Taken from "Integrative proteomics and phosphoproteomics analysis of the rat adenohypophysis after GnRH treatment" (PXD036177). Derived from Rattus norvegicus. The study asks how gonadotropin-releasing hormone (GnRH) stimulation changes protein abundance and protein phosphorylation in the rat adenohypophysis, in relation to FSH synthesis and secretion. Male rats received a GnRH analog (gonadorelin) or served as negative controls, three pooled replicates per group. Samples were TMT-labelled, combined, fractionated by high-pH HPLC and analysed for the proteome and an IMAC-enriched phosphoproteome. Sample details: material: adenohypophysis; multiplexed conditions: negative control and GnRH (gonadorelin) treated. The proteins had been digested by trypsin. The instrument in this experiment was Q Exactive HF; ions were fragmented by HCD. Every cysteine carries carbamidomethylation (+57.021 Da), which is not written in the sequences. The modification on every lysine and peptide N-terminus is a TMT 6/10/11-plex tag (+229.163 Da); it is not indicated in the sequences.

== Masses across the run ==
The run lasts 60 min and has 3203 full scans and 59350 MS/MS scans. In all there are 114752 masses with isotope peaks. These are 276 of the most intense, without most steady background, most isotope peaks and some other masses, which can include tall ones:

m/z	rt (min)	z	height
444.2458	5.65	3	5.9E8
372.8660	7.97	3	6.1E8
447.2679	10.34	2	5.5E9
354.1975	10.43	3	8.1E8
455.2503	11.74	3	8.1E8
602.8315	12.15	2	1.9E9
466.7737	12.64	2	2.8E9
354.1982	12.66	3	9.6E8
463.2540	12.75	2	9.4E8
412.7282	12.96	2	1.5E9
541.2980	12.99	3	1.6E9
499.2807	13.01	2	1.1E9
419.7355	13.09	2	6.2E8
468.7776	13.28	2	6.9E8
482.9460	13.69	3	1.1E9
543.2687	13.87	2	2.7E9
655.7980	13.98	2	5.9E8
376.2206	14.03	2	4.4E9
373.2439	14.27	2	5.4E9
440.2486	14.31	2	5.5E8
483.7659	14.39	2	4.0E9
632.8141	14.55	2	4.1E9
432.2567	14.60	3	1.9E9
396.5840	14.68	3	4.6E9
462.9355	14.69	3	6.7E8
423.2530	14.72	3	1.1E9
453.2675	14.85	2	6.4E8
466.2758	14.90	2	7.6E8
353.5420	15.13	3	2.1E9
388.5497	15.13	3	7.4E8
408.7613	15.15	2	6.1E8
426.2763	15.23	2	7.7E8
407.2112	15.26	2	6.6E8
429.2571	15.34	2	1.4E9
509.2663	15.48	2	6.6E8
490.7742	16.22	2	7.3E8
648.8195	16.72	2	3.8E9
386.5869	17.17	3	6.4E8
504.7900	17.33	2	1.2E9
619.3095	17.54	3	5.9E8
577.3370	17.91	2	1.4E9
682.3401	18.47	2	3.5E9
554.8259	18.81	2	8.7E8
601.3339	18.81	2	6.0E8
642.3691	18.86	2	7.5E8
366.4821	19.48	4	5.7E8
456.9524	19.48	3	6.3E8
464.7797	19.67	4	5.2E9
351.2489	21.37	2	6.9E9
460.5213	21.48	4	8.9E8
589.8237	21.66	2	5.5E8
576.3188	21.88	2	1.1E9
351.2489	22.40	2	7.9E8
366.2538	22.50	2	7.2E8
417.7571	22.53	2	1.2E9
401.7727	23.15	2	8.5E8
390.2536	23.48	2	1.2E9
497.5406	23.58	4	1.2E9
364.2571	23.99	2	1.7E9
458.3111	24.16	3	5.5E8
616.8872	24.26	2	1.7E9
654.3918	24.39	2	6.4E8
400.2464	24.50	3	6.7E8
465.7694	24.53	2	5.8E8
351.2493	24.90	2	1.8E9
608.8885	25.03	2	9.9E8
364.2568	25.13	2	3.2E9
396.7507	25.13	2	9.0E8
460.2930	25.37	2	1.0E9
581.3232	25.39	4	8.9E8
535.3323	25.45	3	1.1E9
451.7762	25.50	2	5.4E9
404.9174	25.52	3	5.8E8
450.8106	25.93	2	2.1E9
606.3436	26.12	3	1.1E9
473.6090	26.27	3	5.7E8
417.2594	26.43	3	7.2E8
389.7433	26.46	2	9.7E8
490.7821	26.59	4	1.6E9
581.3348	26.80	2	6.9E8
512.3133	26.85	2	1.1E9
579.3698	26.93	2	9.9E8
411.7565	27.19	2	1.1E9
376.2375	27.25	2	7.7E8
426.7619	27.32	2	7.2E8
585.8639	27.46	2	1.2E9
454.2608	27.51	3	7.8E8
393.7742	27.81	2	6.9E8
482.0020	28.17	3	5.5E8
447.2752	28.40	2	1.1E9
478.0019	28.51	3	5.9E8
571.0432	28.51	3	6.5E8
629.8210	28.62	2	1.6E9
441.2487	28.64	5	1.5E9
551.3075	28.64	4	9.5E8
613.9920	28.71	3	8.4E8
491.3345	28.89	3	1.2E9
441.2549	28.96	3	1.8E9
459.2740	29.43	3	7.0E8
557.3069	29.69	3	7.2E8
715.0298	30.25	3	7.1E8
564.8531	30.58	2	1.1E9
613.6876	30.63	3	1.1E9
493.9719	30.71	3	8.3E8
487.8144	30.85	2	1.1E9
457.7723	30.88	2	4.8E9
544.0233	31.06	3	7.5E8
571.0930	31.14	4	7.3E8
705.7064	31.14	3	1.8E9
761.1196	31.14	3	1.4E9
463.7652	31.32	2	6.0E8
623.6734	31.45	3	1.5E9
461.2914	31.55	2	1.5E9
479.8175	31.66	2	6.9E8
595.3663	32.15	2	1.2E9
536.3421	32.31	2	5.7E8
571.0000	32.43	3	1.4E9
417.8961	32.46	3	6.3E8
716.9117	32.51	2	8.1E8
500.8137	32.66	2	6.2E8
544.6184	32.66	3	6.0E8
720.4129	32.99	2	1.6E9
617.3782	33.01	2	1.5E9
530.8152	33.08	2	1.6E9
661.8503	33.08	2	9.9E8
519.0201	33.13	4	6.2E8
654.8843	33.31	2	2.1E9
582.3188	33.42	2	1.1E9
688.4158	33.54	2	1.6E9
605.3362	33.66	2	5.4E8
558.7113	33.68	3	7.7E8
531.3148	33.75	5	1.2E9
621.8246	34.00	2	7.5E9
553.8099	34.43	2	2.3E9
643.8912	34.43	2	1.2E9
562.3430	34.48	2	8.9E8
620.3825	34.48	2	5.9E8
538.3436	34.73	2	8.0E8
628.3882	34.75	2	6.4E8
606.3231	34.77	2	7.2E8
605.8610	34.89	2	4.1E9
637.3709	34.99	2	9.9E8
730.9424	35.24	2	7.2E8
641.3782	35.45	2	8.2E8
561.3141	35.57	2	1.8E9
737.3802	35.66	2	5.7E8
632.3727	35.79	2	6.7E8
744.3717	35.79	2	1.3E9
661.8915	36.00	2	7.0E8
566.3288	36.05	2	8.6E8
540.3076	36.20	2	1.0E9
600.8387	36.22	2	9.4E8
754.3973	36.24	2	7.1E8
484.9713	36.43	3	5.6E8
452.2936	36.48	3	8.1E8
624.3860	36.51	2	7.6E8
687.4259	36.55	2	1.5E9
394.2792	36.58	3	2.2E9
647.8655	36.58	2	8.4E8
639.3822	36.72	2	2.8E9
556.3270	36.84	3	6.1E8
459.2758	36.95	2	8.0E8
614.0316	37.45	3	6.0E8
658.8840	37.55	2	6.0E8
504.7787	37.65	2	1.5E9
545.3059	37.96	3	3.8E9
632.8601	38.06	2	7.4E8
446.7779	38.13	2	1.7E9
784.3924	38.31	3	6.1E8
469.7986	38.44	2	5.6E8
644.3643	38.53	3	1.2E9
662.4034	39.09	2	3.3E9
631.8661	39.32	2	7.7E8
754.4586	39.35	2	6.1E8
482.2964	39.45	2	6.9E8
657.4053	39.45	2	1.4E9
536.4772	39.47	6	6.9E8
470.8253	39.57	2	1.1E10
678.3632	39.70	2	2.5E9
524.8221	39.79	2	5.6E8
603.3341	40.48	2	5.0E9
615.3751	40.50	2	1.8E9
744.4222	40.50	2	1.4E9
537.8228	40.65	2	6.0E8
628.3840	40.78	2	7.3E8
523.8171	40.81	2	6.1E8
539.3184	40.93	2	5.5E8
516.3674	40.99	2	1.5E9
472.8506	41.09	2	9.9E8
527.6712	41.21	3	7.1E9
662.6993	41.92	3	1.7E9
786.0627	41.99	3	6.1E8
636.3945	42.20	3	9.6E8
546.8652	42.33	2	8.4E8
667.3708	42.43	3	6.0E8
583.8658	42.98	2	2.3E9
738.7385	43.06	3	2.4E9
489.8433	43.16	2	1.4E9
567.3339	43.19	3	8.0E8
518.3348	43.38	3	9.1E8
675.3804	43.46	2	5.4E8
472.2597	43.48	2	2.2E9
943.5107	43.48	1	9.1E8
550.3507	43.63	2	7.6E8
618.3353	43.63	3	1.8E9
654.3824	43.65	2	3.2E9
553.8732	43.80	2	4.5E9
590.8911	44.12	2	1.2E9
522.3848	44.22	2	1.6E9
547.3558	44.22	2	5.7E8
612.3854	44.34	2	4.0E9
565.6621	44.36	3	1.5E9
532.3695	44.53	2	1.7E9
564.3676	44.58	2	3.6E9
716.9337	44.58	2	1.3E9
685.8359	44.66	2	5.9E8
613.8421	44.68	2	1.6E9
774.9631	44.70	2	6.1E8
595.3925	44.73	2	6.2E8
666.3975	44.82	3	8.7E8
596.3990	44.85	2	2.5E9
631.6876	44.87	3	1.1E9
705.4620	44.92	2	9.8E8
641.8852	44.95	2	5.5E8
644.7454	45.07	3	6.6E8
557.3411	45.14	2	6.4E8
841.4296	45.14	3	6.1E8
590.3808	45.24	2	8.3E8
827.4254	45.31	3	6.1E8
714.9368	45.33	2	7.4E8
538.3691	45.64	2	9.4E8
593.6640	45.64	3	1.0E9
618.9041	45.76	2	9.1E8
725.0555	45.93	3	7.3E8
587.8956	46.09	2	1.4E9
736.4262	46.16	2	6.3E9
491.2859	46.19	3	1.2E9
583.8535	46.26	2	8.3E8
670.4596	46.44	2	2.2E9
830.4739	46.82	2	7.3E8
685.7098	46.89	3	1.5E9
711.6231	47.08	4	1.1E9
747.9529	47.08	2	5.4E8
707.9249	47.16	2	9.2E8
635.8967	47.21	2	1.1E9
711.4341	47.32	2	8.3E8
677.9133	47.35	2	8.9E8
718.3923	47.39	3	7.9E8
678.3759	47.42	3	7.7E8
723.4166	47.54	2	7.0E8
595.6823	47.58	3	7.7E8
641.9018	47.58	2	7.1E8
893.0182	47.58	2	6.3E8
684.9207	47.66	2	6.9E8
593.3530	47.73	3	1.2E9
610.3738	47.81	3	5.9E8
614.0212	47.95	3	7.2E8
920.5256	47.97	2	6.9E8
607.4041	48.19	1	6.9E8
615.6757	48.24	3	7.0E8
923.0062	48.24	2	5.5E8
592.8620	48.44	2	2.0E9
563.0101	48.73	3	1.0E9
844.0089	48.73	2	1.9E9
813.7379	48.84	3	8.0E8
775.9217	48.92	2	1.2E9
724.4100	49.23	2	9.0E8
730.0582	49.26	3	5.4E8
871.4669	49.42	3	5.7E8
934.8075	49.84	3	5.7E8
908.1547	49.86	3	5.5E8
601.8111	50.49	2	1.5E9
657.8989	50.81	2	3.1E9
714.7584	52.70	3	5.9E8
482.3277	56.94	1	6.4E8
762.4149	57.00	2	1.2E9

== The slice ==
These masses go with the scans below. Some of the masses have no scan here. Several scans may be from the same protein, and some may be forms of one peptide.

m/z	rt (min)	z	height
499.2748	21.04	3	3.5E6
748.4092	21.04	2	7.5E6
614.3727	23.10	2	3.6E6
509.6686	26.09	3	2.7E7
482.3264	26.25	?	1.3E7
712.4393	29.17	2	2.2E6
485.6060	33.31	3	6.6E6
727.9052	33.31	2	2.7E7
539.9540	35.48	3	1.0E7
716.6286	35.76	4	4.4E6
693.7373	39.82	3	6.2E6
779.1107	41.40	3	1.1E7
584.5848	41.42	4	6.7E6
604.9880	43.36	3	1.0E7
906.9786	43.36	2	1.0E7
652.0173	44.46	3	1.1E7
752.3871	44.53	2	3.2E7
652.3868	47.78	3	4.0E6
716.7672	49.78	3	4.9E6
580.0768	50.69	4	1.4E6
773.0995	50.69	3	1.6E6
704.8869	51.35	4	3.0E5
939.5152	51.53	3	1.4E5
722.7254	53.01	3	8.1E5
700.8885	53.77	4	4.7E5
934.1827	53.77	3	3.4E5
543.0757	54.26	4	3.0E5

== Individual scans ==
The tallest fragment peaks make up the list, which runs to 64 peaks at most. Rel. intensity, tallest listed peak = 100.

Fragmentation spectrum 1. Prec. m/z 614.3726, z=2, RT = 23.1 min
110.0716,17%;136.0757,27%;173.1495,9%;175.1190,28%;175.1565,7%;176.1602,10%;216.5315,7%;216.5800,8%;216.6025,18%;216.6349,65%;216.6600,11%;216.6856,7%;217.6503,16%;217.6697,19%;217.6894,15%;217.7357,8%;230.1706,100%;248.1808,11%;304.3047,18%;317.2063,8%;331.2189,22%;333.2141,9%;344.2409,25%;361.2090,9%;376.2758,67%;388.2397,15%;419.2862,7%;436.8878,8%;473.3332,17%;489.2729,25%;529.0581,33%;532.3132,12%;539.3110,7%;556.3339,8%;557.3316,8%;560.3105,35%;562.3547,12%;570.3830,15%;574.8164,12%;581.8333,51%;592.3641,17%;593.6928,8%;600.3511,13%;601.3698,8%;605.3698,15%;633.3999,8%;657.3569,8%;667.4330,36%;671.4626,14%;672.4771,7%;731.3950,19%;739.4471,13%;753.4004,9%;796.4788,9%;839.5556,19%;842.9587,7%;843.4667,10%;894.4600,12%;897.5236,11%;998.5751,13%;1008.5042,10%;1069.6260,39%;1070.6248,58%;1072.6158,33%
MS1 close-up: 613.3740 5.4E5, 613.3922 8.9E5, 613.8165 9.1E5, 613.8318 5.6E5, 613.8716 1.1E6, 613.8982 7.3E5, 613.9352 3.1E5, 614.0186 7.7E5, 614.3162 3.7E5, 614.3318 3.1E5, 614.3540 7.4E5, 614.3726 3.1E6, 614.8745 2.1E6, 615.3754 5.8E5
Annotation:
ion	m/z
cleaved tag	230.1706
y1	376.2758
y4	667.4330
b3	560.3105
b2	489.2729
y2	473.3332
y3	570.3830
a3	532.3132
a1	333.2141
b1	361.2090
b4	657.3569
Best hit: MQAPPPK picked at isotope +1 (firm)
Source protein: Protein PRRC2A (Prrc2a, Q6MG48)

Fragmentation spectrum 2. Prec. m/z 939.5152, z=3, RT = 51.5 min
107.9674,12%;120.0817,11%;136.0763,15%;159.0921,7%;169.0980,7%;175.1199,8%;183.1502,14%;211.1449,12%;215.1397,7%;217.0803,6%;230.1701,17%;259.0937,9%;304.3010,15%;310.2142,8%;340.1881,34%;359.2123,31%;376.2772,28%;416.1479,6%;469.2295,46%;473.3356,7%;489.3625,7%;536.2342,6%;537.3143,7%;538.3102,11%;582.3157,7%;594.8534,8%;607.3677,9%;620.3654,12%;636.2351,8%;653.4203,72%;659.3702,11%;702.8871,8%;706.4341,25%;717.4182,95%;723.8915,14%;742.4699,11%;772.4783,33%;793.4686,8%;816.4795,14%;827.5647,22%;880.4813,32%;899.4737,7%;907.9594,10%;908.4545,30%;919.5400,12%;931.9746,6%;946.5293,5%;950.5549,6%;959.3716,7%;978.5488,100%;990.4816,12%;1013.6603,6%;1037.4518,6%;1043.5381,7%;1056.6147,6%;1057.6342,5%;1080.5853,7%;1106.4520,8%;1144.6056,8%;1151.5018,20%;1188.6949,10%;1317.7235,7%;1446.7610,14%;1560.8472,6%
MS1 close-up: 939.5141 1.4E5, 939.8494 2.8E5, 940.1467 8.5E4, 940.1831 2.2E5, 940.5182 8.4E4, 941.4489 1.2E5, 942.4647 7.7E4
Annotation:
ion	m/z
b7	978.5488
y4	717.4182
y4-CH4SO	653.4203
internal PLEE	469.2295
internal PLE	340.1881
y5	880.4813
y4^2	359.2123
y1	376.2772
b4	706.4341
cleaved tag	230.1701
immonium Y	136.0763
b11	1446.7610
y5-CH4SO	816.4795
y3	620.3654
b9	1188.6949
b3	607.3677
y7	1144.6056
b5	793.4686
b10	1317.7235
y6	1043.5381
internal PLEEI	582.3157
a7	950.5549
Best hit: TYLVSGQPLEEIITYYPPM(+15.99)K (firm)
Source protein: Prostaglandin E synthase 2 (Ptges2, D4AE56)

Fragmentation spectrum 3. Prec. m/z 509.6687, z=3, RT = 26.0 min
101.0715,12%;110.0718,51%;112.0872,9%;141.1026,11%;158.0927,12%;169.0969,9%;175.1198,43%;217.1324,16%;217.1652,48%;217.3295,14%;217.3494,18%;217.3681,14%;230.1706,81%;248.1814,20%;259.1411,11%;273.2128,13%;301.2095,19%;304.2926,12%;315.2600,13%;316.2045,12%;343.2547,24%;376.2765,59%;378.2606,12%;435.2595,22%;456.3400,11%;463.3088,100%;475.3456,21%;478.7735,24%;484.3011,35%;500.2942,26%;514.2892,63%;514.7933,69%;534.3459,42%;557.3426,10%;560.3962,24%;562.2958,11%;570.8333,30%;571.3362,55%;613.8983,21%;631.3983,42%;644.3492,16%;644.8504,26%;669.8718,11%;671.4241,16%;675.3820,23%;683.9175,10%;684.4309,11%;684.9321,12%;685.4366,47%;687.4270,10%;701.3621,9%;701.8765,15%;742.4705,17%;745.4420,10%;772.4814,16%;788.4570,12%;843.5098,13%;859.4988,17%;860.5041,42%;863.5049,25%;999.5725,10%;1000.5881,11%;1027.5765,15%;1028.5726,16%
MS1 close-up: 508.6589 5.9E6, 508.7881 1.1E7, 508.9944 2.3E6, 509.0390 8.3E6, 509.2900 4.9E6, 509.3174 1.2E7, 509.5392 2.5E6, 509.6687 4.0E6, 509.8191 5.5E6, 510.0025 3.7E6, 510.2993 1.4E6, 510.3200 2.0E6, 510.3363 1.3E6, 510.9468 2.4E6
Annotation: none made
Best hit: unidentified

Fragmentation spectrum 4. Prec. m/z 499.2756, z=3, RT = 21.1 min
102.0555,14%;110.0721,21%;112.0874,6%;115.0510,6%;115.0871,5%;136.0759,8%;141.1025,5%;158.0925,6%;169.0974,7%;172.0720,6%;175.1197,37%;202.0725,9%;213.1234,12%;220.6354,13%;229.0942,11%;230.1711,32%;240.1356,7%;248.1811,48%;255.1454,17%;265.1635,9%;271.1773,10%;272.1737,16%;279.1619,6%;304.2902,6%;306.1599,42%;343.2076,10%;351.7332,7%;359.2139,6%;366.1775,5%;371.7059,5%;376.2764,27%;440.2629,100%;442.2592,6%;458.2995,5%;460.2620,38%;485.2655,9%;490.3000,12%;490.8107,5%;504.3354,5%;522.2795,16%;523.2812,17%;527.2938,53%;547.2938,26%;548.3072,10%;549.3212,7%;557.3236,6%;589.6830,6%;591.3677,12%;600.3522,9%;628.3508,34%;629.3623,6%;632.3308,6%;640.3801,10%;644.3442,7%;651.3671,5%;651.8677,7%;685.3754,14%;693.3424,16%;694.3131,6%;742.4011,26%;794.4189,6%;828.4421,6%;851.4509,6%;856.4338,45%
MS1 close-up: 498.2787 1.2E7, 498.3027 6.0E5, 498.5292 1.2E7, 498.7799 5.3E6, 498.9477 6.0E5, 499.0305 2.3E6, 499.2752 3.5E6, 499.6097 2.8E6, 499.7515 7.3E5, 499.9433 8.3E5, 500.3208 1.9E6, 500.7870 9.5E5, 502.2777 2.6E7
Annotation:
ion	m/z
y4	440.2629
y5	527.2938
b7	856.4338
b2	460.2620
y1	175.1197
b4	628.3508
cleaved tag	230.1711
b6	742.4011
y2-NH3	255.1454
y2	272.1737
b5	685.3754
immonium E	102.0555
y4^2	220.6354
internal GGN	229.0942
y6	640.3801
y3	343.2076
internal PA	169.0974
y1-NH3	158.0925
internal GN	172.0720
y9-NH3	851.4509
internal GG	115.0510
a7	828.4421
immonium R-NH3	112.0874
y8-NH3	794.4189
b1	359.2139
b3	557.3236
internal PA-CO	141.1025
Best hit: ETPAGGNLSPAPR (firm)
Source protein: Protein PRRC2A (Prrc2a, Q6MG48)

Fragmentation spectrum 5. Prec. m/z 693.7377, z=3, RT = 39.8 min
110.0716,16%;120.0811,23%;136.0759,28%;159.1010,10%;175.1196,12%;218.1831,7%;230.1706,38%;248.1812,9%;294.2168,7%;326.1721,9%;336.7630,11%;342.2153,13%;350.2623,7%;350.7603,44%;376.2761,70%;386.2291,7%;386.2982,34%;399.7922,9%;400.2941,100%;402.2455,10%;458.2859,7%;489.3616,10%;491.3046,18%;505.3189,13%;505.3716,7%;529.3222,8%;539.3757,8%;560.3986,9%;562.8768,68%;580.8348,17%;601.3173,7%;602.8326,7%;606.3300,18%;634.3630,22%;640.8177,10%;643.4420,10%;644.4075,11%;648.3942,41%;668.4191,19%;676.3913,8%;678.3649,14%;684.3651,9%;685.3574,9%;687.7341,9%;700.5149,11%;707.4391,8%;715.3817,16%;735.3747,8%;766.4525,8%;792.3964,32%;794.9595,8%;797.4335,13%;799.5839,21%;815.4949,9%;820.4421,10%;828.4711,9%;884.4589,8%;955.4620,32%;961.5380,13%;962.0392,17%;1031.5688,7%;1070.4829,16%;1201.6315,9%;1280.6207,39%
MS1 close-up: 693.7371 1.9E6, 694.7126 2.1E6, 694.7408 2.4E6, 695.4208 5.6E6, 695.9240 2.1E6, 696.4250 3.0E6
Annotation:
ion	m/z
b3^2	400.2941
y1	376.2761
b6^2	562.8768
b2^2	350.7603
y9	1280.6207
cleaved tag	230.1706
y6	955.4620
y5	792.3964
immonium Y	136.0759
b3	799.5839
y3	606.3300
y2	491.3046
y7	1070.4829
b7^2	644.4075
b2	700.5149
y9^2	640.8177
internal PLD	326.1721
precursor-H2O^3	687.7341
b10^2	794.9595
y4	735.3747
b1^2	294.2168
Best hit: KLVPLDYGEDDK (firm)
Source protein: RNA-binding protein 25 (Rbm25, A0A8I6GMR5)

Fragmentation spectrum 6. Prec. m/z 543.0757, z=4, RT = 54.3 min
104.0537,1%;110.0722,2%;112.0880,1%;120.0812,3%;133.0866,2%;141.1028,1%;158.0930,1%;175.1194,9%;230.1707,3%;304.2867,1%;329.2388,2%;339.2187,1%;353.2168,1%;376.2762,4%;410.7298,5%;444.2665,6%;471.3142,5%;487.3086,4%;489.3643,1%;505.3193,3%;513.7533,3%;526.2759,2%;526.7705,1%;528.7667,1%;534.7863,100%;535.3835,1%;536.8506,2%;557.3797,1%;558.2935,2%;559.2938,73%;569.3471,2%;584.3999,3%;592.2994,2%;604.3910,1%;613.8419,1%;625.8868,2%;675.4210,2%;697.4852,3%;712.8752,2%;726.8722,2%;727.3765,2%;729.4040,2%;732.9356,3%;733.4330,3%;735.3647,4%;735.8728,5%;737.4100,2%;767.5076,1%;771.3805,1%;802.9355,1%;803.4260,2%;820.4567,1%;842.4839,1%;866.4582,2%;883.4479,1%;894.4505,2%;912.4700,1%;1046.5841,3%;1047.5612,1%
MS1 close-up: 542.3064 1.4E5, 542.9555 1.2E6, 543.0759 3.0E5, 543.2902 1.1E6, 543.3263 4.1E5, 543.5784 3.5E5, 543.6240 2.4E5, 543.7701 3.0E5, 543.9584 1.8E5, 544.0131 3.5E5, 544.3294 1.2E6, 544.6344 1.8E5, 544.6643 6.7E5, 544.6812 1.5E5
Annotation: none made
Best hit: not identified

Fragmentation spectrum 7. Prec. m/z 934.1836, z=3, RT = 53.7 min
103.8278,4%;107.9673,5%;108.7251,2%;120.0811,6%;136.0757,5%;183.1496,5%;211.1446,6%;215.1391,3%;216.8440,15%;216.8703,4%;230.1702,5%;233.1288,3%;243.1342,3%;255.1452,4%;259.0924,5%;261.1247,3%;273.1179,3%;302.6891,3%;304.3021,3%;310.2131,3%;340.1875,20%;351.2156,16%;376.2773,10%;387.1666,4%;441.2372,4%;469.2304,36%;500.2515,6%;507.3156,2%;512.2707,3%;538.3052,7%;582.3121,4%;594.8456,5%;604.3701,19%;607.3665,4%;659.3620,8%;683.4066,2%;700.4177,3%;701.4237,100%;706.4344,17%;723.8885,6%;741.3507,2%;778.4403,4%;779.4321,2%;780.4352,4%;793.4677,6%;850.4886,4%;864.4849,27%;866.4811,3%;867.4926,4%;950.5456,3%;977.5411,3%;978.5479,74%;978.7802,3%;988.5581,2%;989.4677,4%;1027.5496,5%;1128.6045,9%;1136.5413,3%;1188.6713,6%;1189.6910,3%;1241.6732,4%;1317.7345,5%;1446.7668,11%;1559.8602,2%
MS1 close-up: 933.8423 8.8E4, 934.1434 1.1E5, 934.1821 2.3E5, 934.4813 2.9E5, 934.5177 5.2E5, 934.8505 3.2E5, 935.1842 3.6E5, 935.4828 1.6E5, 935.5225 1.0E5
Compared with scan 2, this peptide measures about 15.99 Da lighter. Recurring here: that scan's b3, b4, b5, b7, b10, b11 and y1. Shifted by that mass, divided by the ion's charge: scan 2's y3 to 604.3701, y4 to 701.4237, y4^2 to 351.2156, y5 to 864.4849, y6 to 1027.5496.
Annotation:
ion	m/z
y4	701.4237
b7	978.5479
internal PLEE	469.2304
y5	864.4849
internal PLE	340.1875
y3	604.3701
b4	706.4344
y4^2	351.2156
b11	1446.7668
y1	376.2773
y7	1128.6045
internal PL	211.1446
b5	793.4677
immonium Y	136.0757
internal PL-CO	183.1496
cleaved tag	230.1702
internal EE	259.0924
y6	1027.5496
b10	1317.7345
internal PLEEI	582.3121
y8	1241.6732
b3	607.3665
b6	850.4886
internal SGQ	273.1179
internal IT	215.1391
internal LE	243.1342
internal YP-CO	233.1288
y3^2	302.6891
internal YP	261.1247
y2	507.3156
b12	1559.8602
Best hit: TYLVSGQPLEEIITYYPPMK (firm)
Source protein: Prostaglandin E synthase 2 (Ptges2, D4AE56)

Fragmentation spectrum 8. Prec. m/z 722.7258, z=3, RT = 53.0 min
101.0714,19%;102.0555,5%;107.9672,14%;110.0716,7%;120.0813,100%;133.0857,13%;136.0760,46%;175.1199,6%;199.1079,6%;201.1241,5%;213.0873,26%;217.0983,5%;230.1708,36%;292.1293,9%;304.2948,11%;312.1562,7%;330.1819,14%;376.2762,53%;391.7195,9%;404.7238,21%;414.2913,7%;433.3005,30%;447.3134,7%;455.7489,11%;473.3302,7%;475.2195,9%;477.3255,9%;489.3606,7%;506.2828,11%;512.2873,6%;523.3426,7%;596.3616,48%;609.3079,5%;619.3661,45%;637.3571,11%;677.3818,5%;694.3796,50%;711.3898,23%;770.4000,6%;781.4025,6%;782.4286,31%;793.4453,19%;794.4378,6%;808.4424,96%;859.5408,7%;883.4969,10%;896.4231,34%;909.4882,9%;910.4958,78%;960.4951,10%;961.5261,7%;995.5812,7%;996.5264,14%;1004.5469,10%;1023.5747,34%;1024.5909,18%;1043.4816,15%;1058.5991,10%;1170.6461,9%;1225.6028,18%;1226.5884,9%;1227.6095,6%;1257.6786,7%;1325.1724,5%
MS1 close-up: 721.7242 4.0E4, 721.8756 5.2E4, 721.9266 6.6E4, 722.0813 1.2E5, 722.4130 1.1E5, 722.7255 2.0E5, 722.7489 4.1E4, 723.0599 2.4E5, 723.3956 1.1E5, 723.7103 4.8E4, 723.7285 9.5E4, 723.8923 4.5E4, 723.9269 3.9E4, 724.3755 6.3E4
Annotation:
ion	m/z
immonium F	120.0813
y5	808.4424
b5	910.4958
y1	376.2762
y3	596.3616
immonium Y	136.0760
b3	619.3661
cleaved tag	230.1708
b6	1023.5747
b4	782.4286
y2	433.3005
internal PD	213.0873
y4	711.3898
y5^2	404.7238
immonium Q	101.0714
y7	996.5264
b2	506.2828
internal YQ	292.1293
y6	909.4882
b7	1170.6461
a6	995.5812
b8	1257.6786
internal TP	199.1079
immonium E	102.0555
Best hit: FELYQIFSTPDYGK (firm)
Source protein: E3 ubiquitin-protein ligase (Ubr2, D5MTH0)

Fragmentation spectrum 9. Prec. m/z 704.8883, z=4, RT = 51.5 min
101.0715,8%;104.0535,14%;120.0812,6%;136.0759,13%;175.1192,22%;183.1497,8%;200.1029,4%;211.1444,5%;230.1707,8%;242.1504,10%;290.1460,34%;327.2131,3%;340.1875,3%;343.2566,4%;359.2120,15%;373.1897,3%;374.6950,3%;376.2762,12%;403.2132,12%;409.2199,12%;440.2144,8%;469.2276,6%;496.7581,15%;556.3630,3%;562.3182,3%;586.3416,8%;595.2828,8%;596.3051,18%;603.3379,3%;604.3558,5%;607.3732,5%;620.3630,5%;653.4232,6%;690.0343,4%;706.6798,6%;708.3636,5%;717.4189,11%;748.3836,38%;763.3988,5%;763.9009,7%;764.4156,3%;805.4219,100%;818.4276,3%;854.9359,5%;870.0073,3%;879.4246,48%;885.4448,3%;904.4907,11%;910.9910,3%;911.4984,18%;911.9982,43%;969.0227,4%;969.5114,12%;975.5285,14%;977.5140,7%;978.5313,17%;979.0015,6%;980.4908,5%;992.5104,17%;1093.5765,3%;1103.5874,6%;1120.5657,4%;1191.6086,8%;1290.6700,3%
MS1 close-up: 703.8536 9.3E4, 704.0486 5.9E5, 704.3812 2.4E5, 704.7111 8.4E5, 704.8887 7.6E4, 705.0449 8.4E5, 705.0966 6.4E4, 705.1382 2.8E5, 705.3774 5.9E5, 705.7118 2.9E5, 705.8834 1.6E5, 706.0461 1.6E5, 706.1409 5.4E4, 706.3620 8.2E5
Same neutral mass as scan 2, at another charge and at about the same time. Recurring here: that scan's b3, b7, y1, y3, y4 and y4^2.
Annotation:
ion	m/z
b7	978.5313
y4^2	359.2120
immonium M	104.0535
immonium Y	136.0759
y1	376.2762
y4	717.4189
immonium Q	101.0715
cleaved tag	230.1707
y4-CH4SO	653.4232
y3	620.3630
b3	607.3732
y4-CH4SO^2	327.2131
y13-H2O^2	910.9910
y3-CH4SO	556.3630
y3-NH3	603.3379
Best hit: TYLVSGQPLEEIITYYPPM(+15.99)K (good)
Source protein: Prostaglandin E synthase 2 (Ptges2, D4AE56)

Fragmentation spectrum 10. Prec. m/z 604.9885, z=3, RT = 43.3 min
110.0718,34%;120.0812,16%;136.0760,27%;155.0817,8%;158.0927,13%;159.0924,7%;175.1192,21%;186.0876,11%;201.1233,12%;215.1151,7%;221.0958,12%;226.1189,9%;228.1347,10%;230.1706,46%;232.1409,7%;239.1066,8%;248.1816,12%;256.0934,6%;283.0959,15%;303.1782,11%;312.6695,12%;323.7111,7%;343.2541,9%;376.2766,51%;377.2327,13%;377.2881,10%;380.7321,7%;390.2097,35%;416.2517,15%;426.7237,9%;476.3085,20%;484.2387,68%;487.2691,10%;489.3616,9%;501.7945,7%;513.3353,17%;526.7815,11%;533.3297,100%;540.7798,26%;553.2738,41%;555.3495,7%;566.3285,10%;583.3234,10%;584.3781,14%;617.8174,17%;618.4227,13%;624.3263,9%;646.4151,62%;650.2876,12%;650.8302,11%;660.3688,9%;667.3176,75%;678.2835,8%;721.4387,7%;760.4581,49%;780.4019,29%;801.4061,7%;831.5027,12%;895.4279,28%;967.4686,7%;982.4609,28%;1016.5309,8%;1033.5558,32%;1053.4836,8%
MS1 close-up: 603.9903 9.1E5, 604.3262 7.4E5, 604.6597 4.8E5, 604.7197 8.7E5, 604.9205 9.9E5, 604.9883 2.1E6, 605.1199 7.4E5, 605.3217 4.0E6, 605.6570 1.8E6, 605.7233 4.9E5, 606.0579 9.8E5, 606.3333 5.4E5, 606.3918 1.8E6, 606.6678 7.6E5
Annotation:
ion	m/z
b3	533.3297
y6	667.3176
b4	646.4151
b5	760.4581
cleaved tag	230.1706
y5	553.2738
y4	390.2097
b8	1033.5558
y7	780.4019
y9	982.4609
y8	895.4279
immonium Y	136.0760
y1	175.1192
b2	476.3085
immonium F	120.0812
y1-NH3	158.0927
a4	618.4227
y6-NH3	650.2876
y3	303.1782
internal NA	186.0876
internal IN	228.1347
b8-NH3	1016.5309
y2-NH3	215.1151
y2	232.1409
Best hit: FVGINASDINYSAGR (firm)
Source protein: 15-oxoprostaglandin 13-reductase (Ptgr3, D4A264)

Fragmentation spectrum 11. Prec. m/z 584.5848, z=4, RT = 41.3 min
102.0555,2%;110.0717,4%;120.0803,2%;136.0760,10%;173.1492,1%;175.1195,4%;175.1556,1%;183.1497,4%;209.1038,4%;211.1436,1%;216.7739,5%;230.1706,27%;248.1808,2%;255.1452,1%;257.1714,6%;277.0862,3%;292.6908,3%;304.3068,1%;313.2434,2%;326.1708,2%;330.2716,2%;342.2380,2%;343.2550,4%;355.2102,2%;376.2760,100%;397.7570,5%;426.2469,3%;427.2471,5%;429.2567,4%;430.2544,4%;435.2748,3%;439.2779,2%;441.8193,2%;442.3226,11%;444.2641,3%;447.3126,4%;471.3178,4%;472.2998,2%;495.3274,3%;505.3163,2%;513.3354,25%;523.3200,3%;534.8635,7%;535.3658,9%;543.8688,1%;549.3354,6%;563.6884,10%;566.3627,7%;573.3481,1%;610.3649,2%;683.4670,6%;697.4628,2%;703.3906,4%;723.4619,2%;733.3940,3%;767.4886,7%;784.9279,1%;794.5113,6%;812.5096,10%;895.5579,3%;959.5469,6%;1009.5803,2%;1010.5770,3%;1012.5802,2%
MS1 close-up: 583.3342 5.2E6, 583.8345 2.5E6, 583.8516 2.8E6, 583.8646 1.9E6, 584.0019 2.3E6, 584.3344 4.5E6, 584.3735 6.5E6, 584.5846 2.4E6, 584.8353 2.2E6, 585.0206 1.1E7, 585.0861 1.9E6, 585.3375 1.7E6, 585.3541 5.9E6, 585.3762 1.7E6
Annotation:
ion	m/z
y1	376.2760
cleaved tag	230.1706
b2	442.3226
immonium Y	136.0760
b5	767.4886
b1	343.2550
y2	447.3126
y9^2	703.3906
y5^2	495.3274
immonium E	102.0555
y7^2	610.3649
internal PLD	326.1708
y10^2	784.9279
Best hit: LVPLDYGEDDKNAAK (firm)
Source protein: RNA-binding protein 25 (Rbm25, A0A8I6GMR5)
Probably mixed in: LQLVEM(+15.99)PLAHK, 3+, precursor 585.02. Ions: y2 513.3354, b4 683.4670, y5 794.5113, b5 812.5096, b6 959.5469

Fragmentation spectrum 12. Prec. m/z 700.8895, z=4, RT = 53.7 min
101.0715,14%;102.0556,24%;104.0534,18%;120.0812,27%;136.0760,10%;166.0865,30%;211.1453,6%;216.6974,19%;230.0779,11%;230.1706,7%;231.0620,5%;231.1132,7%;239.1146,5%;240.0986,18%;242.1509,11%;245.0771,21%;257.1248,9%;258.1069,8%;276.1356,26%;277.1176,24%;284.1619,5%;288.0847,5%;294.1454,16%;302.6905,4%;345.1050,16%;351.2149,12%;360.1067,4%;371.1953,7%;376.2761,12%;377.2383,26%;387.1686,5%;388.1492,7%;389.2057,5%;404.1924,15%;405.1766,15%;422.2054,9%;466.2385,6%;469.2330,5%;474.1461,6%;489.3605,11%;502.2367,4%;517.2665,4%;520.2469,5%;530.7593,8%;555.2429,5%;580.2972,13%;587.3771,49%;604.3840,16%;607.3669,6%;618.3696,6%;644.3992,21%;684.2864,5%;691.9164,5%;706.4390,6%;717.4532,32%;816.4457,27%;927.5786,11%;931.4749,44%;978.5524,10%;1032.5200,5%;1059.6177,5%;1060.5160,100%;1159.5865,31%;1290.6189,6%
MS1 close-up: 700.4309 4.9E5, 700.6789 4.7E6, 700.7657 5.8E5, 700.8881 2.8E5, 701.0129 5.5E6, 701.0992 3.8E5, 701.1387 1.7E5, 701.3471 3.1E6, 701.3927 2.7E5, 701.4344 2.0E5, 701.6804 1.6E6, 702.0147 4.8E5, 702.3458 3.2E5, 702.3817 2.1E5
The same neutral mass as scan 7, at another charge and at about the same time. Shared peaks include scan 7's b3, b4, b7, y1, y3^2 and y4^2.
Annotation:
ion	m/z
immonium E	102.0556
immonium M	104.0534
immonium Q	101.0715
y4^2	351.2149
y1	376.2761
b7	978.5524
immonium Y	136.0760
cleaved tag	230.1706
b4	706.4390
b3	607.3669
y3^2	302.6905
Best hit: TYLVSGQPLEEIITYYPPMK (good)
Source protein: Prostaglandin E synthase 2 (Ptges2, D4AE56)

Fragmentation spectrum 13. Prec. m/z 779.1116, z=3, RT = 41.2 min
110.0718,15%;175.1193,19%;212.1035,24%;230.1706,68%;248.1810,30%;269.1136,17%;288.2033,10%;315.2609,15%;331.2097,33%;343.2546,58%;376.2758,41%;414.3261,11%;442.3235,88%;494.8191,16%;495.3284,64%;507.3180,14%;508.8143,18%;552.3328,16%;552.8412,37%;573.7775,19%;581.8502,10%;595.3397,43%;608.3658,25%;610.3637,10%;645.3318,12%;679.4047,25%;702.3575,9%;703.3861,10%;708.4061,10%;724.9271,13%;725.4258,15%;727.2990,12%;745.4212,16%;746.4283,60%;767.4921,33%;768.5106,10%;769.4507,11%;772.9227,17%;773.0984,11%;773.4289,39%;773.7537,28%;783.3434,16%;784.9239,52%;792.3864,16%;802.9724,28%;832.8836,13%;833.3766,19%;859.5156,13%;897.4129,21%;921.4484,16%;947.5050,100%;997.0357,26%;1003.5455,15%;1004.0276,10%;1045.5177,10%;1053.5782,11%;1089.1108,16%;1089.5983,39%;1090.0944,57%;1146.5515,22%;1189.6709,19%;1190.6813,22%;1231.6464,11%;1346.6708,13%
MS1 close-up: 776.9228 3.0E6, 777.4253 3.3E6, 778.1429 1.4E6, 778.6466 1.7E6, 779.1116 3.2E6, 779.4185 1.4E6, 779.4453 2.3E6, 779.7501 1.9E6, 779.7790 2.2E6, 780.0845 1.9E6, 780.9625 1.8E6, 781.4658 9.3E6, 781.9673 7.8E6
Same neutral mass as scan 11, in a different charge state and at about the same time. The peaks in common include scan 11's b1, b2, b5, y1, y5^2, y7^2, y9^2 and y10^2.
Annotation:
ion	m/z
y13^2	947.5050
b2	442.3235
cleaved tag	230.1706
y5^2	495.3284
b1	343.2546
y10^2	784.9239
y1	376.2758
precursor-NH3^3	773.4289
y6^2	552.8412
b5	767.4921
y14^2	997.0357
a1	315.2609
b10	1346.6708
a2	414.3261
precursor-H2O^3	773.0984
b9	1231.6464
y7^2	610.3637
y9^2	703.3861
Best hit: LVPLDYGEDDKNAAK (firm)
Source protein: RNA-binding protein 25 (Rbm25, A0A8I6GMR5)

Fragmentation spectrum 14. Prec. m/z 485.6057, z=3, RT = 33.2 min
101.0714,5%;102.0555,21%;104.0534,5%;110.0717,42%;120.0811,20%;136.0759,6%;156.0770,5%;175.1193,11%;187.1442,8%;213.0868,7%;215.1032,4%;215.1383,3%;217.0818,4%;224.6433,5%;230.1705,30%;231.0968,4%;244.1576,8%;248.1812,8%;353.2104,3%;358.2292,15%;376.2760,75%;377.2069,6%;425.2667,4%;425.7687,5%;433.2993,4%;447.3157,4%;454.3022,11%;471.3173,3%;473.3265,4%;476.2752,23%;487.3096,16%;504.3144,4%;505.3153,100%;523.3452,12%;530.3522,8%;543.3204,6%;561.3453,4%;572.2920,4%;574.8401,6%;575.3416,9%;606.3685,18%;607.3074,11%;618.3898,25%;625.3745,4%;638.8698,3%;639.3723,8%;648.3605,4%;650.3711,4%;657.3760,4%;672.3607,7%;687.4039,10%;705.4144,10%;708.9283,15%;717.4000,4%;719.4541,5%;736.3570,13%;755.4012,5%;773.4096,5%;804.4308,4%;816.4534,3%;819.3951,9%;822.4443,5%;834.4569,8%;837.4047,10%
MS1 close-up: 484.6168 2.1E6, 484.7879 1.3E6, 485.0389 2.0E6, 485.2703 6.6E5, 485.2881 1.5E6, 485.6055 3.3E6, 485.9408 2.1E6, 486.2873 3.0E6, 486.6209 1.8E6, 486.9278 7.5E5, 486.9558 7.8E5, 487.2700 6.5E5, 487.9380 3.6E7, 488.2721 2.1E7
Annotation:
ion	m/z
y2	505.3153
y1	376.2760
cleaved tag	230.1705
b2	476.2752
immonium E	102.0555
y2-H2O	487.3096
b4	736.3570
b3	607.3074
b5	837.4047
b5-H2O	819.3951
y2-H2O^2	244.1576
b4-CH4SO	672.3607
b3-CH4SO	543.3204
b1	377.2069
immonium M	104.0534
b5-CH4SO	773.4096
y4	719.4541
Best hit: M(+15.99)VMETIEK (firm)
Source protein: Splicing factor 3B subunit 1 (Sf3b1, G3V7T6)

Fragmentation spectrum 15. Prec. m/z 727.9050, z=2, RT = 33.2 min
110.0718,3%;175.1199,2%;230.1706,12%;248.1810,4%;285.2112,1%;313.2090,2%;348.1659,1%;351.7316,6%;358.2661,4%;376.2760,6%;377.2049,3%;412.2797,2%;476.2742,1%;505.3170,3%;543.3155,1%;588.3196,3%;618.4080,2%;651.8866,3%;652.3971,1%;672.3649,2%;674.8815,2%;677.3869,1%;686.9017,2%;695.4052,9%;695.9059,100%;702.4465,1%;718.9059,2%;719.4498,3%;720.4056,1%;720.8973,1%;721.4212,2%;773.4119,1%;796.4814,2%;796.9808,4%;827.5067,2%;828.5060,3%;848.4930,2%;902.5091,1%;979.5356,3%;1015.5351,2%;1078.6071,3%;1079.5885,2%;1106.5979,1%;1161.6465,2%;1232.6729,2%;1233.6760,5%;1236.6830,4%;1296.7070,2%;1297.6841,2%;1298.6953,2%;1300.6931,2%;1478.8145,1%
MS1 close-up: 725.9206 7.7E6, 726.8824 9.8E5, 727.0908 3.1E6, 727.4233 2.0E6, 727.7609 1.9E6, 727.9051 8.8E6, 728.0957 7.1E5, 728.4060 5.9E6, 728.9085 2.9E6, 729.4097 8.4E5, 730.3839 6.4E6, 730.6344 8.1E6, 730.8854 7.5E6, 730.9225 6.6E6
Same neutral mass as scan 14, at another charge and at about the same time. Shared peaks include that scan's b1, b2, y1, y2 and y4.
Annotation:
ion	m/z
precursor-CH4SO^2	695.9059
cleaved tag	230.1706
y1	376.2760
y1-H2O	358.2661
b1	377.2049
y2	505.3170
y7	1078.6071
y6	979.5356
y4	719.4498
y5	848.4930
precursor-H2O^2	718.9059
y3	618.4080
b7-CH4SO	1015.5351
b3-CH4SO	543.3155
b5-CH4SO	773.4119
b2	476.2742
Best hit: M(+15.99)VMETIEK (good)
Source protein: Splicing factor 3B subunit 1 (Sf3b1, G3V7T6)

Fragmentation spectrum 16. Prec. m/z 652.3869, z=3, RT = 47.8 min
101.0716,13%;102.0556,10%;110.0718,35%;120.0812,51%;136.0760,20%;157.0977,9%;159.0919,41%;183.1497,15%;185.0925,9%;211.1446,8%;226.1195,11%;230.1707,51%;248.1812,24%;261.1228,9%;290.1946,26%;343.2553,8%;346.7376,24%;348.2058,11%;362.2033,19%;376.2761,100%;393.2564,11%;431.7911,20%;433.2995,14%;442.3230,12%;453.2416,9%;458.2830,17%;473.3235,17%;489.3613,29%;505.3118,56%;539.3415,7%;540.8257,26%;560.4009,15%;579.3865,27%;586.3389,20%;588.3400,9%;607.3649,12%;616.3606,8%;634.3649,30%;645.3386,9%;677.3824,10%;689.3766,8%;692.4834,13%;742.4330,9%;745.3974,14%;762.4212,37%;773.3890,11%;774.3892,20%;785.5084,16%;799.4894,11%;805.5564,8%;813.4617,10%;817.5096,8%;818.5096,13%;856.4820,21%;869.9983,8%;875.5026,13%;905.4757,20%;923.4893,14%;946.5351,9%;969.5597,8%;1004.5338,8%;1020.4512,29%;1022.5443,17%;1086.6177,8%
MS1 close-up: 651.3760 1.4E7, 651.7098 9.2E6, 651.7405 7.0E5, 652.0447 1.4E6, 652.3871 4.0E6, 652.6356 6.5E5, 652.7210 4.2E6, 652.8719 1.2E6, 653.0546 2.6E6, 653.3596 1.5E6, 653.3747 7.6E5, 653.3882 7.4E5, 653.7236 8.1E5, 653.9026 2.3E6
Annotation:
ion	m/z
y1	376.2761
y2	505.3118
cleaved tag	230.1707
y4	762.4212
immonium H	110.0718
y3	634.3649
b3	579.3865
b8^2	540.8257
b3^2	290.1946
b4^2	346.7376
b6^2	431.7911
y4-NH3	745.3974
immonium Q	101.0716
y5	875.5026
b2	442.3230
immonium E	102.0556
y6	946.5351
y3-H2O	616.3606
b5	805.5564
Best hit: VLHLIGM(+15.99)ALQEEK (firm)
Source protein: E3 ubiquitin-protein ligase (Ubr2, D5MTH0)

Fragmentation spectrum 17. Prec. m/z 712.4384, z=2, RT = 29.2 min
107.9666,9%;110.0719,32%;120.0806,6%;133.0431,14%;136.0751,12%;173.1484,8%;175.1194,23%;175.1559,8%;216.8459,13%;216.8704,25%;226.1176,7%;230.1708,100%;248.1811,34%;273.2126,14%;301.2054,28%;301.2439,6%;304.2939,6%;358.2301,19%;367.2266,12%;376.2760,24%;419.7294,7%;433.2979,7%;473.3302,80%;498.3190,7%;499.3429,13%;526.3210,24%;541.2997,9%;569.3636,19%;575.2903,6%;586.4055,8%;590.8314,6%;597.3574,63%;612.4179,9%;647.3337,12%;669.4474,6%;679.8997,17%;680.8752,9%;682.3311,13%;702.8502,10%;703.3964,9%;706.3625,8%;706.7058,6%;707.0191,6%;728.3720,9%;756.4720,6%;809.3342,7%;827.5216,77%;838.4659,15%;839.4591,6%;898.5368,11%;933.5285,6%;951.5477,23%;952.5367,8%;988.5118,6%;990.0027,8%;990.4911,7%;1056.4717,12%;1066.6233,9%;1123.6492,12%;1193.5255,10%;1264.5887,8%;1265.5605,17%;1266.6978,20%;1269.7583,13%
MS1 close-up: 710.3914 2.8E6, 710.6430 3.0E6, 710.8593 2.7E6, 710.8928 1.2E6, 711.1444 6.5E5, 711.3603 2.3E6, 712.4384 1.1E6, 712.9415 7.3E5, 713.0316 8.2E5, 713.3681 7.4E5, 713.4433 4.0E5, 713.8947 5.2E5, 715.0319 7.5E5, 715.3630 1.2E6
Annotation:
ion	m/z
cleaved tag	230.1708
y2	473.3302
y6	827.5216
b5	597.3574
b1	301.2054
b4	526.3210
y1	376.2760
b9	951.5477
b2	358.2301
a5	569.3636
b8	838.4659
a1	273.2126
internal GPA	226.1176
b9-H2O	933.5285
Best hit: AGPAAPGSLPK (firm)
Source protein: Ankyrin repeat- and BTB/POZ domain-containing protein 3 (Abtb3, D4AC89)

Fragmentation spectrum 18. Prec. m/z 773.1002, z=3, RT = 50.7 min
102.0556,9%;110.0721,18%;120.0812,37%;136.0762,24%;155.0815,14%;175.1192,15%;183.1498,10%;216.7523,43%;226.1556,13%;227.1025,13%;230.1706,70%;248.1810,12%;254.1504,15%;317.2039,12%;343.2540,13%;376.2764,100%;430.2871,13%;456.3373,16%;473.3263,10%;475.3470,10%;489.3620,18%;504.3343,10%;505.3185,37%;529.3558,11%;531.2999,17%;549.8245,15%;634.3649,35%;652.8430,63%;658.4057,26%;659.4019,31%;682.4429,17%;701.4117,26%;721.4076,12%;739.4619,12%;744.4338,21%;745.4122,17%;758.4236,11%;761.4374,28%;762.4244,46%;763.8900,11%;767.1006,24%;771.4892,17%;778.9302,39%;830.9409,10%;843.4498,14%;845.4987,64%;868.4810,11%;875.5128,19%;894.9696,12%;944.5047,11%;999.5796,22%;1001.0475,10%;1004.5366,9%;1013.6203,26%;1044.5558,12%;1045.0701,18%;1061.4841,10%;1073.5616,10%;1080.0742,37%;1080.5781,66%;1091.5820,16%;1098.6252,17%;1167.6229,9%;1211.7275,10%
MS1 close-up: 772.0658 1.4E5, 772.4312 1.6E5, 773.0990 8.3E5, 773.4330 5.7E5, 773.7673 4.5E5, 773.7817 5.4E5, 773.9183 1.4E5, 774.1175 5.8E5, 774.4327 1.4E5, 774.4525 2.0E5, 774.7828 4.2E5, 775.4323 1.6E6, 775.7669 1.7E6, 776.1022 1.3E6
Annotation:
ion	m/z
y1	376.2764
cleaved tag	230.1706
y9^2	652.8430
b12^2	778.9302
y4	761.4374
precursor-H2O^3	767.1006
immonium H	110.0721
b5	771.4892
b13^2	843.4498
b2	430.2871
b1	317.2039
y13^2	894.9696
y14^2	944.5047
b3	529.3558
y2	504.3343
y15^2	1001.0475
immonium E	102.0556
y8	1167.6229
Best hit: SLVEIIEHGLVDEQQK + a sodium ion in place of a proton (+21.982 Da) (site open) (good)
Source protein: Splicing factor 3B subunit 1 (Sf3b1, G3V7T6)

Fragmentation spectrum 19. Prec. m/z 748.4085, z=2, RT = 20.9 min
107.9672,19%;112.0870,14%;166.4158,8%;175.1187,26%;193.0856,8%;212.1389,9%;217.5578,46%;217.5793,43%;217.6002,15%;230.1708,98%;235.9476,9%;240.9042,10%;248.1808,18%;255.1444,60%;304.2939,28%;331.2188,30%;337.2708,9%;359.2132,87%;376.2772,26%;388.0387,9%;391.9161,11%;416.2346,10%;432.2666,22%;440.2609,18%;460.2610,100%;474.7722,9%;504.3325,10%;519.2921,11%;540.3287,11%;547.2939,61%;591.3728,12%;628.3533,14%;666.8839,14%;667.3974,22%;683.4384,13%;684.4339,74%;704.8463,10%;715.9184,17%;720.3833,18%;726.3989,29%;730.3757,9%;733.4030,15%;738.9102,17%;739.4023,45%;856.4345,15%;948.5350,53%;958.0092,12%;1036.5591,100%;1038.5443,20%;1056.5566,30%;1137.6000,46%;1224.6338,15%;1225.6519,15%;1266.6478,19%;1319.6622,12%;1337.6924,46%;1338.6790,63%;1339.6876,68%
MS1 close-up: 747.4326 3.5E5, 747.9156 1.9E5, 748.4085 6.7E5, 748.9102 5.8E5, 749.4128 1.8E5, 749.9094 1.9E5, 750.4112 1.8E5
Same neutral mass as scan 4, at another charge and at about the same time. The peaks in common include that scan's b1, b2, b4, b7, y1 and y4.
Annotation:
ion	m/z
y11	1036.5591
b2	460.2610
cleaved tag	230.1708
b1	359.2132
y2-NH3	255.1444
y12	1137.6000
precursor-H2O^2	739.4023
a1	331.2188
b9	1056.5566
y1	175.1187
a2	432.2666
b9-H2O	1038.5443
y4	440.2609
b7	856.4345
b11	1224.6338
b4	628.3533
immonium R-NH3	112.0870
Best hit: ETPAGGNLSPAPR (firm)
Source protein: Protein PRRC2A (Prrc2a, Q6MG48)

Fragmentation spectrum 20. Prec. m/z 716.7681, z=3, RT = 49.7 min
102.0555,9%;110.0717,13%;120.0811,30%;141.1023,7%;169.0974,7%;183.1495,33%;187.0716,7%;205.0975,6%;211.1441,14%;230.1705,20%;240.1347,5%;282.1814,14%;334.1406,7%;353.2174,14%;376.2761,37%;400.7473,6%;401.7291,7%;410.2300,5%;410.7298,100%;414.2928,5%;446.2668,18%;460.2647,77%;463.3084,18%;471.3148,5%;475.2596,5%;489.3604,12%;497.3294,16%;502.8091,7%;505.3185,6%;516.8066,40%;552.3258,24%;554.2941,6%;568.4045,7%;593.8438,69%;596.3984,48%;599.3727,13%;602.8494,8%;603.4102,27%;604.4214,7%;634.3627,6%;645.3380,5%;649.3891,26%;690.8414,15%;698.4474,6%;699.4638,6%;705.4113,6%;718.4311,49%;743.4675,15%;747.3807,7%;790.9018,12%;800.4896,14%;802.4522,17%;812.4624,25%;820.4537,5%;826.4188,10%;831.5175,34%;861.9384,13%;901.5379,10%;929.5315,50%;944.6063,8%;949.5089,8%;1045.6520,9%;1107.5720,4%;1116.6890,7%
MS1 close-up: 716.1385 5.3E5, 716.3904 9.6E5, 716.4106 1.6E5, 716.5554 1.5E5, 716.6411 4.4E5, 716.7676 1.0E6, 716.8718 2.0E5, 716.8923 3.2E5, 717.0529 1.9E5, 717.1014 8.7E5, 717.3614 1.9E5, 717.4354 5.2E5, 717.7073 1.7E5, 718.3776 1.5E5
Annotation:
ion	m/z
b6^2	410.7298
b7^2	460.2647
b10-H2O^2	593.8438
y4	718.4311
b8^2	516.8066
y1	376.2761
y5	831.5175
y3	603.4102
b9^2	552.3258
cleaved tag	230.1705
b5^2	353.2174
immonium H	110.0717
y2	489.3604
y7	1045.6520
b10^2	602.8494
y6	944.6063
b6-H2O^2	401.7291
y8	1116.6890
b3	471.3148
b2	414.2928
b6	820.4537
Best hit: AIGPHDVLATLLN(+0.98)NLK (good)
Source protein: Splicing factor 3B subunit 1 (Sf3b1, G3V7T6)

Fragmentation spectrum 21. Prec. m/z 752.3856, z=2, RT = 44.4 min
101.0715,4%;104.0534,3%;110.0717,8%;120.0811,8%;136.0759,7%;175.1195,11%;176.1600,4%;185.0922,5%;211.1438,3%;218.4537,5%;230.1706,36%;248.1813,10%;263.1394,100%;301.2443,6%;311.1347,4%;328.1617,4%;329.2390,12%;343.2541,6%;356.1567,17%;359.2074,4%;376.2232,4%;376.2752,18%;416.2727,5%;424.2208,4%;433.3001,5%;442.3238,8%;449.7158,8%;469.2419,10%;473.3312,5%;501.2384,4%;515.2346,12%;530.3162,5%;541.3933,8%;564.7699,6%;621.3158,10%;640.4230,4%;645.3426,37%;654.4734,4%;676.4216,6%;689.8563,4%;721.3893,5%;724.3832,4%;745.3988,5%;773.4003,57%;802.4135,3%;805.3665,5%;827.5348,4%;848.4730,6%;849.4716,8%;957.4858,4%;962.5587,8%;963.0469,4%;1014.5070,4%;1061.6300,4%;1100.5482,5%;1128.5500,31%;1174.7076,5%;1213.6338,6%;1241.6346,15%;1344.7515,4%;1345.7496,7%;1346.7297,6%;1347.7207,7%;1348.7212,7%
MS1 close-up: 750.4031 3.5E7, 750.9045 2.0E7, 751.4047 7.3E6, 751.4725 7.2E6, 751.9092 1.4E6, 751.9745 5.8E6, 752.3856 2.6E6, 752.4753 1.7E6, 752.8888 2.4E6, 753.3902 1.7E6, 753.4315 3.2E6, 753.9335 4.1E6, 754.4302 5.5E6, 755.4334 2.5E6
Annotation:
ion	m/z
y2	263.1394
b5	773.4003
b4	645.3426
cleaved tag	230.1706
b9	1128.5500
internal PSGN	356.1567
b10	1241.6346
internal PSGNL	469.2419
immonium F	120.0811
a10	1213.6338
a9	1100.5482
b3	530.3162
b2	416.2727
internal PS	185.0922
b8	1014.5070
immonium Q	101.0715
y3	376.2232
b7	957.4858
internal LP	211.1438
Best hit: SVNDQPSGNLPF (firm)
Source protein: Splicing factor 3B subunit 1 (Sf3b1, G3V7T6)

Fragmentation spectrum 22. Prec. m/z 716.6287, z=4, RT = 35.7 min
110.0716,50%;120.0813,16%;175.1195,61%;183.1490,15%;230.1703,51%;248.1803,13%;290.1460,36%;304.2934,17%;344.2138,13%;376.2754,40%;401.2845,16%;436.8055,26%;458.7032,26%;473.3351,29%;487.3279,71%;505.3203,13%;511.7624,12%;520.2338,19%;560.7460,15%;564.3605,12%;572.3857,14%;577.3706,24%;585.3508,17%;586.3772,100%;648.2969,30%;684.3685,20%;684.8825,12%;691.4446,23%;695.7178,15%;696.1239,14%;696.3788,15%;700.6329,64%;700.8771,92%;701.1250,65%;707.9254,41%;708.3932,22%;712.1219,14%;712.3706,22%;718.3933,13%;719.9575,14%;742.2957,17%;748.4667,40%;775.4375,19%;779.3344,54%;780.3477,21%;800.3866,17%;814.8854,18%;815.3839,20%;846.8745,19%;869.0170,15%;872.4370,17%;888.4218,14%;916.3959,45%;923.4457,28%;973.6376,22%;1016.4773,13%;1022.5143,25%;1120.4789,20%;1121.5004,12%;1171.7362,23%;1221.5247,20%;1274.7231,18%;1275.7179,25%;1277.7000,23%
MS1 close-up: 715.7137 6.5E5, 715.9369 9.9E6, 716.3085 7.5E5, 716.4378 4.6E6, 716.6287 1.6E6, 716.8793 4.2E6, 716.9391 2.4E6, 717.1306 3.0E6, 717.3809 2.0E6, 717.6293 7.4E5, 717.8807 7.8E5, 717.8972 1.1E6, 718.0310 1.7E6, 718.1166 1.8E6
Annotation:
ion	m/z
b7^2	586.3772
b5^2	487.3279
y1	175.1195
y6	779.3344
cleaved tag	230.1703
immonium H	110.0716
y7	916.3959
b11^2	748.4667
y2	290.1460
y5	648.2969
y7^2	458.7032
b4^2	436.8055
b7-H2O^2	577.3706
b9^2	691.4446
b7	1171.7362
precursor-NH3^4	712.3706
b5	973.6376
y10	1221.5247
y9	1120.4789
y15^2	846.8745
y4	520.2338
immonium F	120.0813
b3^2	401.2845
b16^3	695.7178
y9^2	560.7460
precursor-H2O^4	712.1219
b10^2	719.9575
Best hit: KLTATPTPLGGM(+15.99)TGFHMQTEDR (firm)
Source protein: Splicing factor 3B subunit 1 (Sf3b1, G3V7T6)

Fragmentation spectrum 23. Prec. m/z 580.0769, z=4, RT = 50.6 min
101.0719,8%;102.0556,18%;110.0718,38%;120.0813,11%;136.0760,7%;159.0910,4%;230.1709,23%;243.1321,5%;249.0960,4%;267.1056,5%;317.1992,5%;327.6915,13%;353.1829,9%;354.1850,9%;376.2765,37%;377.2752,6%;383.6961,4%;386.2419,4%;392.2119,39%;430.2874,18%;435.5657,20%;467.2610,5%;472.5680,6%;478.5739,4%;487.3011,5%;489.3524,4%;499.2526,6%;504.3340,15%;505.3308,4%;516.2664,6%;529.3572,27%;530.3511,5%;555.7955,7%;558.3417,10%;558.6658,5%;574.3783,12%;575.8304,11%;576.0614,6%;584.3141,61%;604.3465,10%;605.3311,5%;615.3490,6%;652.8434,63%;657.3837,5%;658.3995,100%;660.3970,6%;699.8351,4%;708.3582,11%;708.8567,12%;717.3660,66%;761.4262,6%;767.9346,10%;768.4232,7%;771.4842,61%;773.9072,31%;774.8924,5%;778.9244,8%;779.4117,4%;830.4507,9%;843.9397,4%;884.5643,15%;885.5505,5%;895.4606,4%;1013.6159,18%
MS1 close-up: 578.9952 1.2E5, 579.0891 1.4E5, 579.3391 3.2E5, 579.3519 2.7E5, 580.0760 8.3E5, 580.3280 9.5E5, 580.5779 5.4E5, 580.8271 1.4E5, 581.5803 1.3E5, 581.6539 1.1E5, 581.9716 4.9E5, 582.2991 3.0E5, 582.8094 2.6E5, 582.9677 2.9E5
Same neutral mass as scan 18, in a different charge state and at about the same time. A modification may sit on another residue here, which would move the fragments between the two sites. The peaks in common include that scan's b1, b2, b3, b5, y1, y2 and y9^2.
Annotation:
ion	m/z
b4	658.3995
y10^2	717.3660
y9^2	652.8434
b5	771.4842
y8^2	584.3141
y4^2	392.2119
immonium H	110.0718
y1	376.2765
y11^2	773.9072
b3	529.3572
cleaved tag	230.1709
y9^3	435.5657
b7	1013.6159
b2	430.2874
immonium E	102.0556
b6	884.5643
y2	504.3340
y10-NH3^2	708.8567
y10-H2O^2	708.3582
b8^2	575.8304
b9^2	604.3465
b12^2	767.9346
y12^2	830.4507
immonium Q	101.0719
y7^2	555.7955
y11^3	516.2664
y6^2	499.2526
y2-NH3	487.3011
b1	317.1992
internal EI	243.1321
y10^3	478.5739
y4-NH3^2	383.6961
Best hit: SLVEIIEHGLVDEQQK with a sodium ion in place of a proton (+21.982 Da) (unlocalised) (good)
Source protein: Splicing factor 3B subunit 1 (Sf3b1, G3V7T6)

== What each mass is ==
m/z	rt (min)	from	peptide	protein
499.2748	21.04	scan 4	ETPAGGNLSPAPR	Prrc2a
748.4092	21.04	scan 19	ETPAGGNLSPAPR	Prrc2a
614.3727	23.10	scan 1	MQAPPPK picked at isotope +1	Prrc2a
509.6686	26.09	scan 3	unassigned	-
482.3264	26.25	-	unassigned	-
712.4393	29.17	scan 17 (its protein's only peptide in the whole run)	AGPAAPGSLPK	Abtb3 (rests on one peptide)
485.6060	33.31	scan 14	M(+15.99)VMETIEK	Sf3b1
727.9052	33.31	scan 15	M(+15.99)VMETIEK	Sf3b1
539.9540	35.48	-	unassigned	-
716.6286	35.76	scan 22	KLTATPTPLGGM(+15.99)TGFHMQTEDR	Sf3b1
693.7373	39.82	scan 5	KLVPLDYGEDDK	Rbm25
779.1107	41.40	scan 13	LVPLDYGEDDKNAAK	Rbm25
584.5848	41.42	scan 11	LVPLDYGEDDKNAAK	Rbm25
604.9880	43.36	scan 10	FVGINASDINYSAGR	Ptgr3
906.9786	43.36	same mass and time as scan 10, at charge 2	FVGINASDINYSAGR	Ptgr3
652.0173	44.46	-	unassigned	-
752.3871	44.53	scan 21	SVNDQPSGNLPF	Sf3b1
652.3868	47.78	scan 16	VLHLIGM(+15.99)ALQEEK	Ubr2
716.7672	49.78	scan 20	AIGPHDVLATLLN(+0.98)NLK	Sf3b1
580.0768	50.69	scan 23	SLVEIIEHGLVDEQQK with a sodium ion in place of a proton (+21.982 Da); the site is not settled	Sf3b1
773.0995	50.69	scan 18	SLVEIIEHGLVDEQQK with a sodium ion in place of a proton (+21.982 Da) (unlocalised)	Sf3b1
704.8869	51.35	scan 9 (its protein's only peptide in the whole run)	TYLVSGQPLEEIITYYPPM(+15.99)K	Ptges2 (rests on one peptide)
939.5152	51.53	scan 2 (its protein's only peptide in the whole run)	TYLVSGQPLEEIITYYPPM(+15.99)K	Ptges2 (rests on one peptide)
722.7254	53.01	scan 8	FELYQIFSTPDYGK	Ubr2
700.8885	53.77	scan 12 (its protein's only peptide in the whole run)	TYLVSGQPLEEIITYYPPMK	Ptges2 (rests on one peptide)
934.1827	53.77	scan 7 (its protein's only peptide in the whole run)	TYLVSGQPLEEIITYYPPMK	Ptges2 (rests on one peptide)
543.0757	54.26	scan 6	unassigned	-

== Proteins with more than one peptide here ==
- Scans 1, 4 and 19: 2 peptides of Protein PRRC2A (Prrc2a, Q6MG48). These scans cover residues 880-886 and 999-1011 of its 2161 residues.
- Scans 5, 11 and 13: 2 peptides of RNA-binding protein 25 (Rbm25, A0A8I6GMR5). These scans cover residues 723-738 of its 855 residues.
- Scans 8 and 16: 2 peptides of E3 ubiquitin-protein ligase (Ubr2, D5MTH0). These scans cover residues 718-731 and 924-936 of its 1755 residues.
- Scans 14, 15, 18, 20, 21, 22 and 23: 5 peptides of Splicing factor 3B subunit 1 (Sf3b1, G3V7T6). These scans cover residues 430-451, 455-466, 685-700, 867-874 and 1087-1102 of its 1304 residues.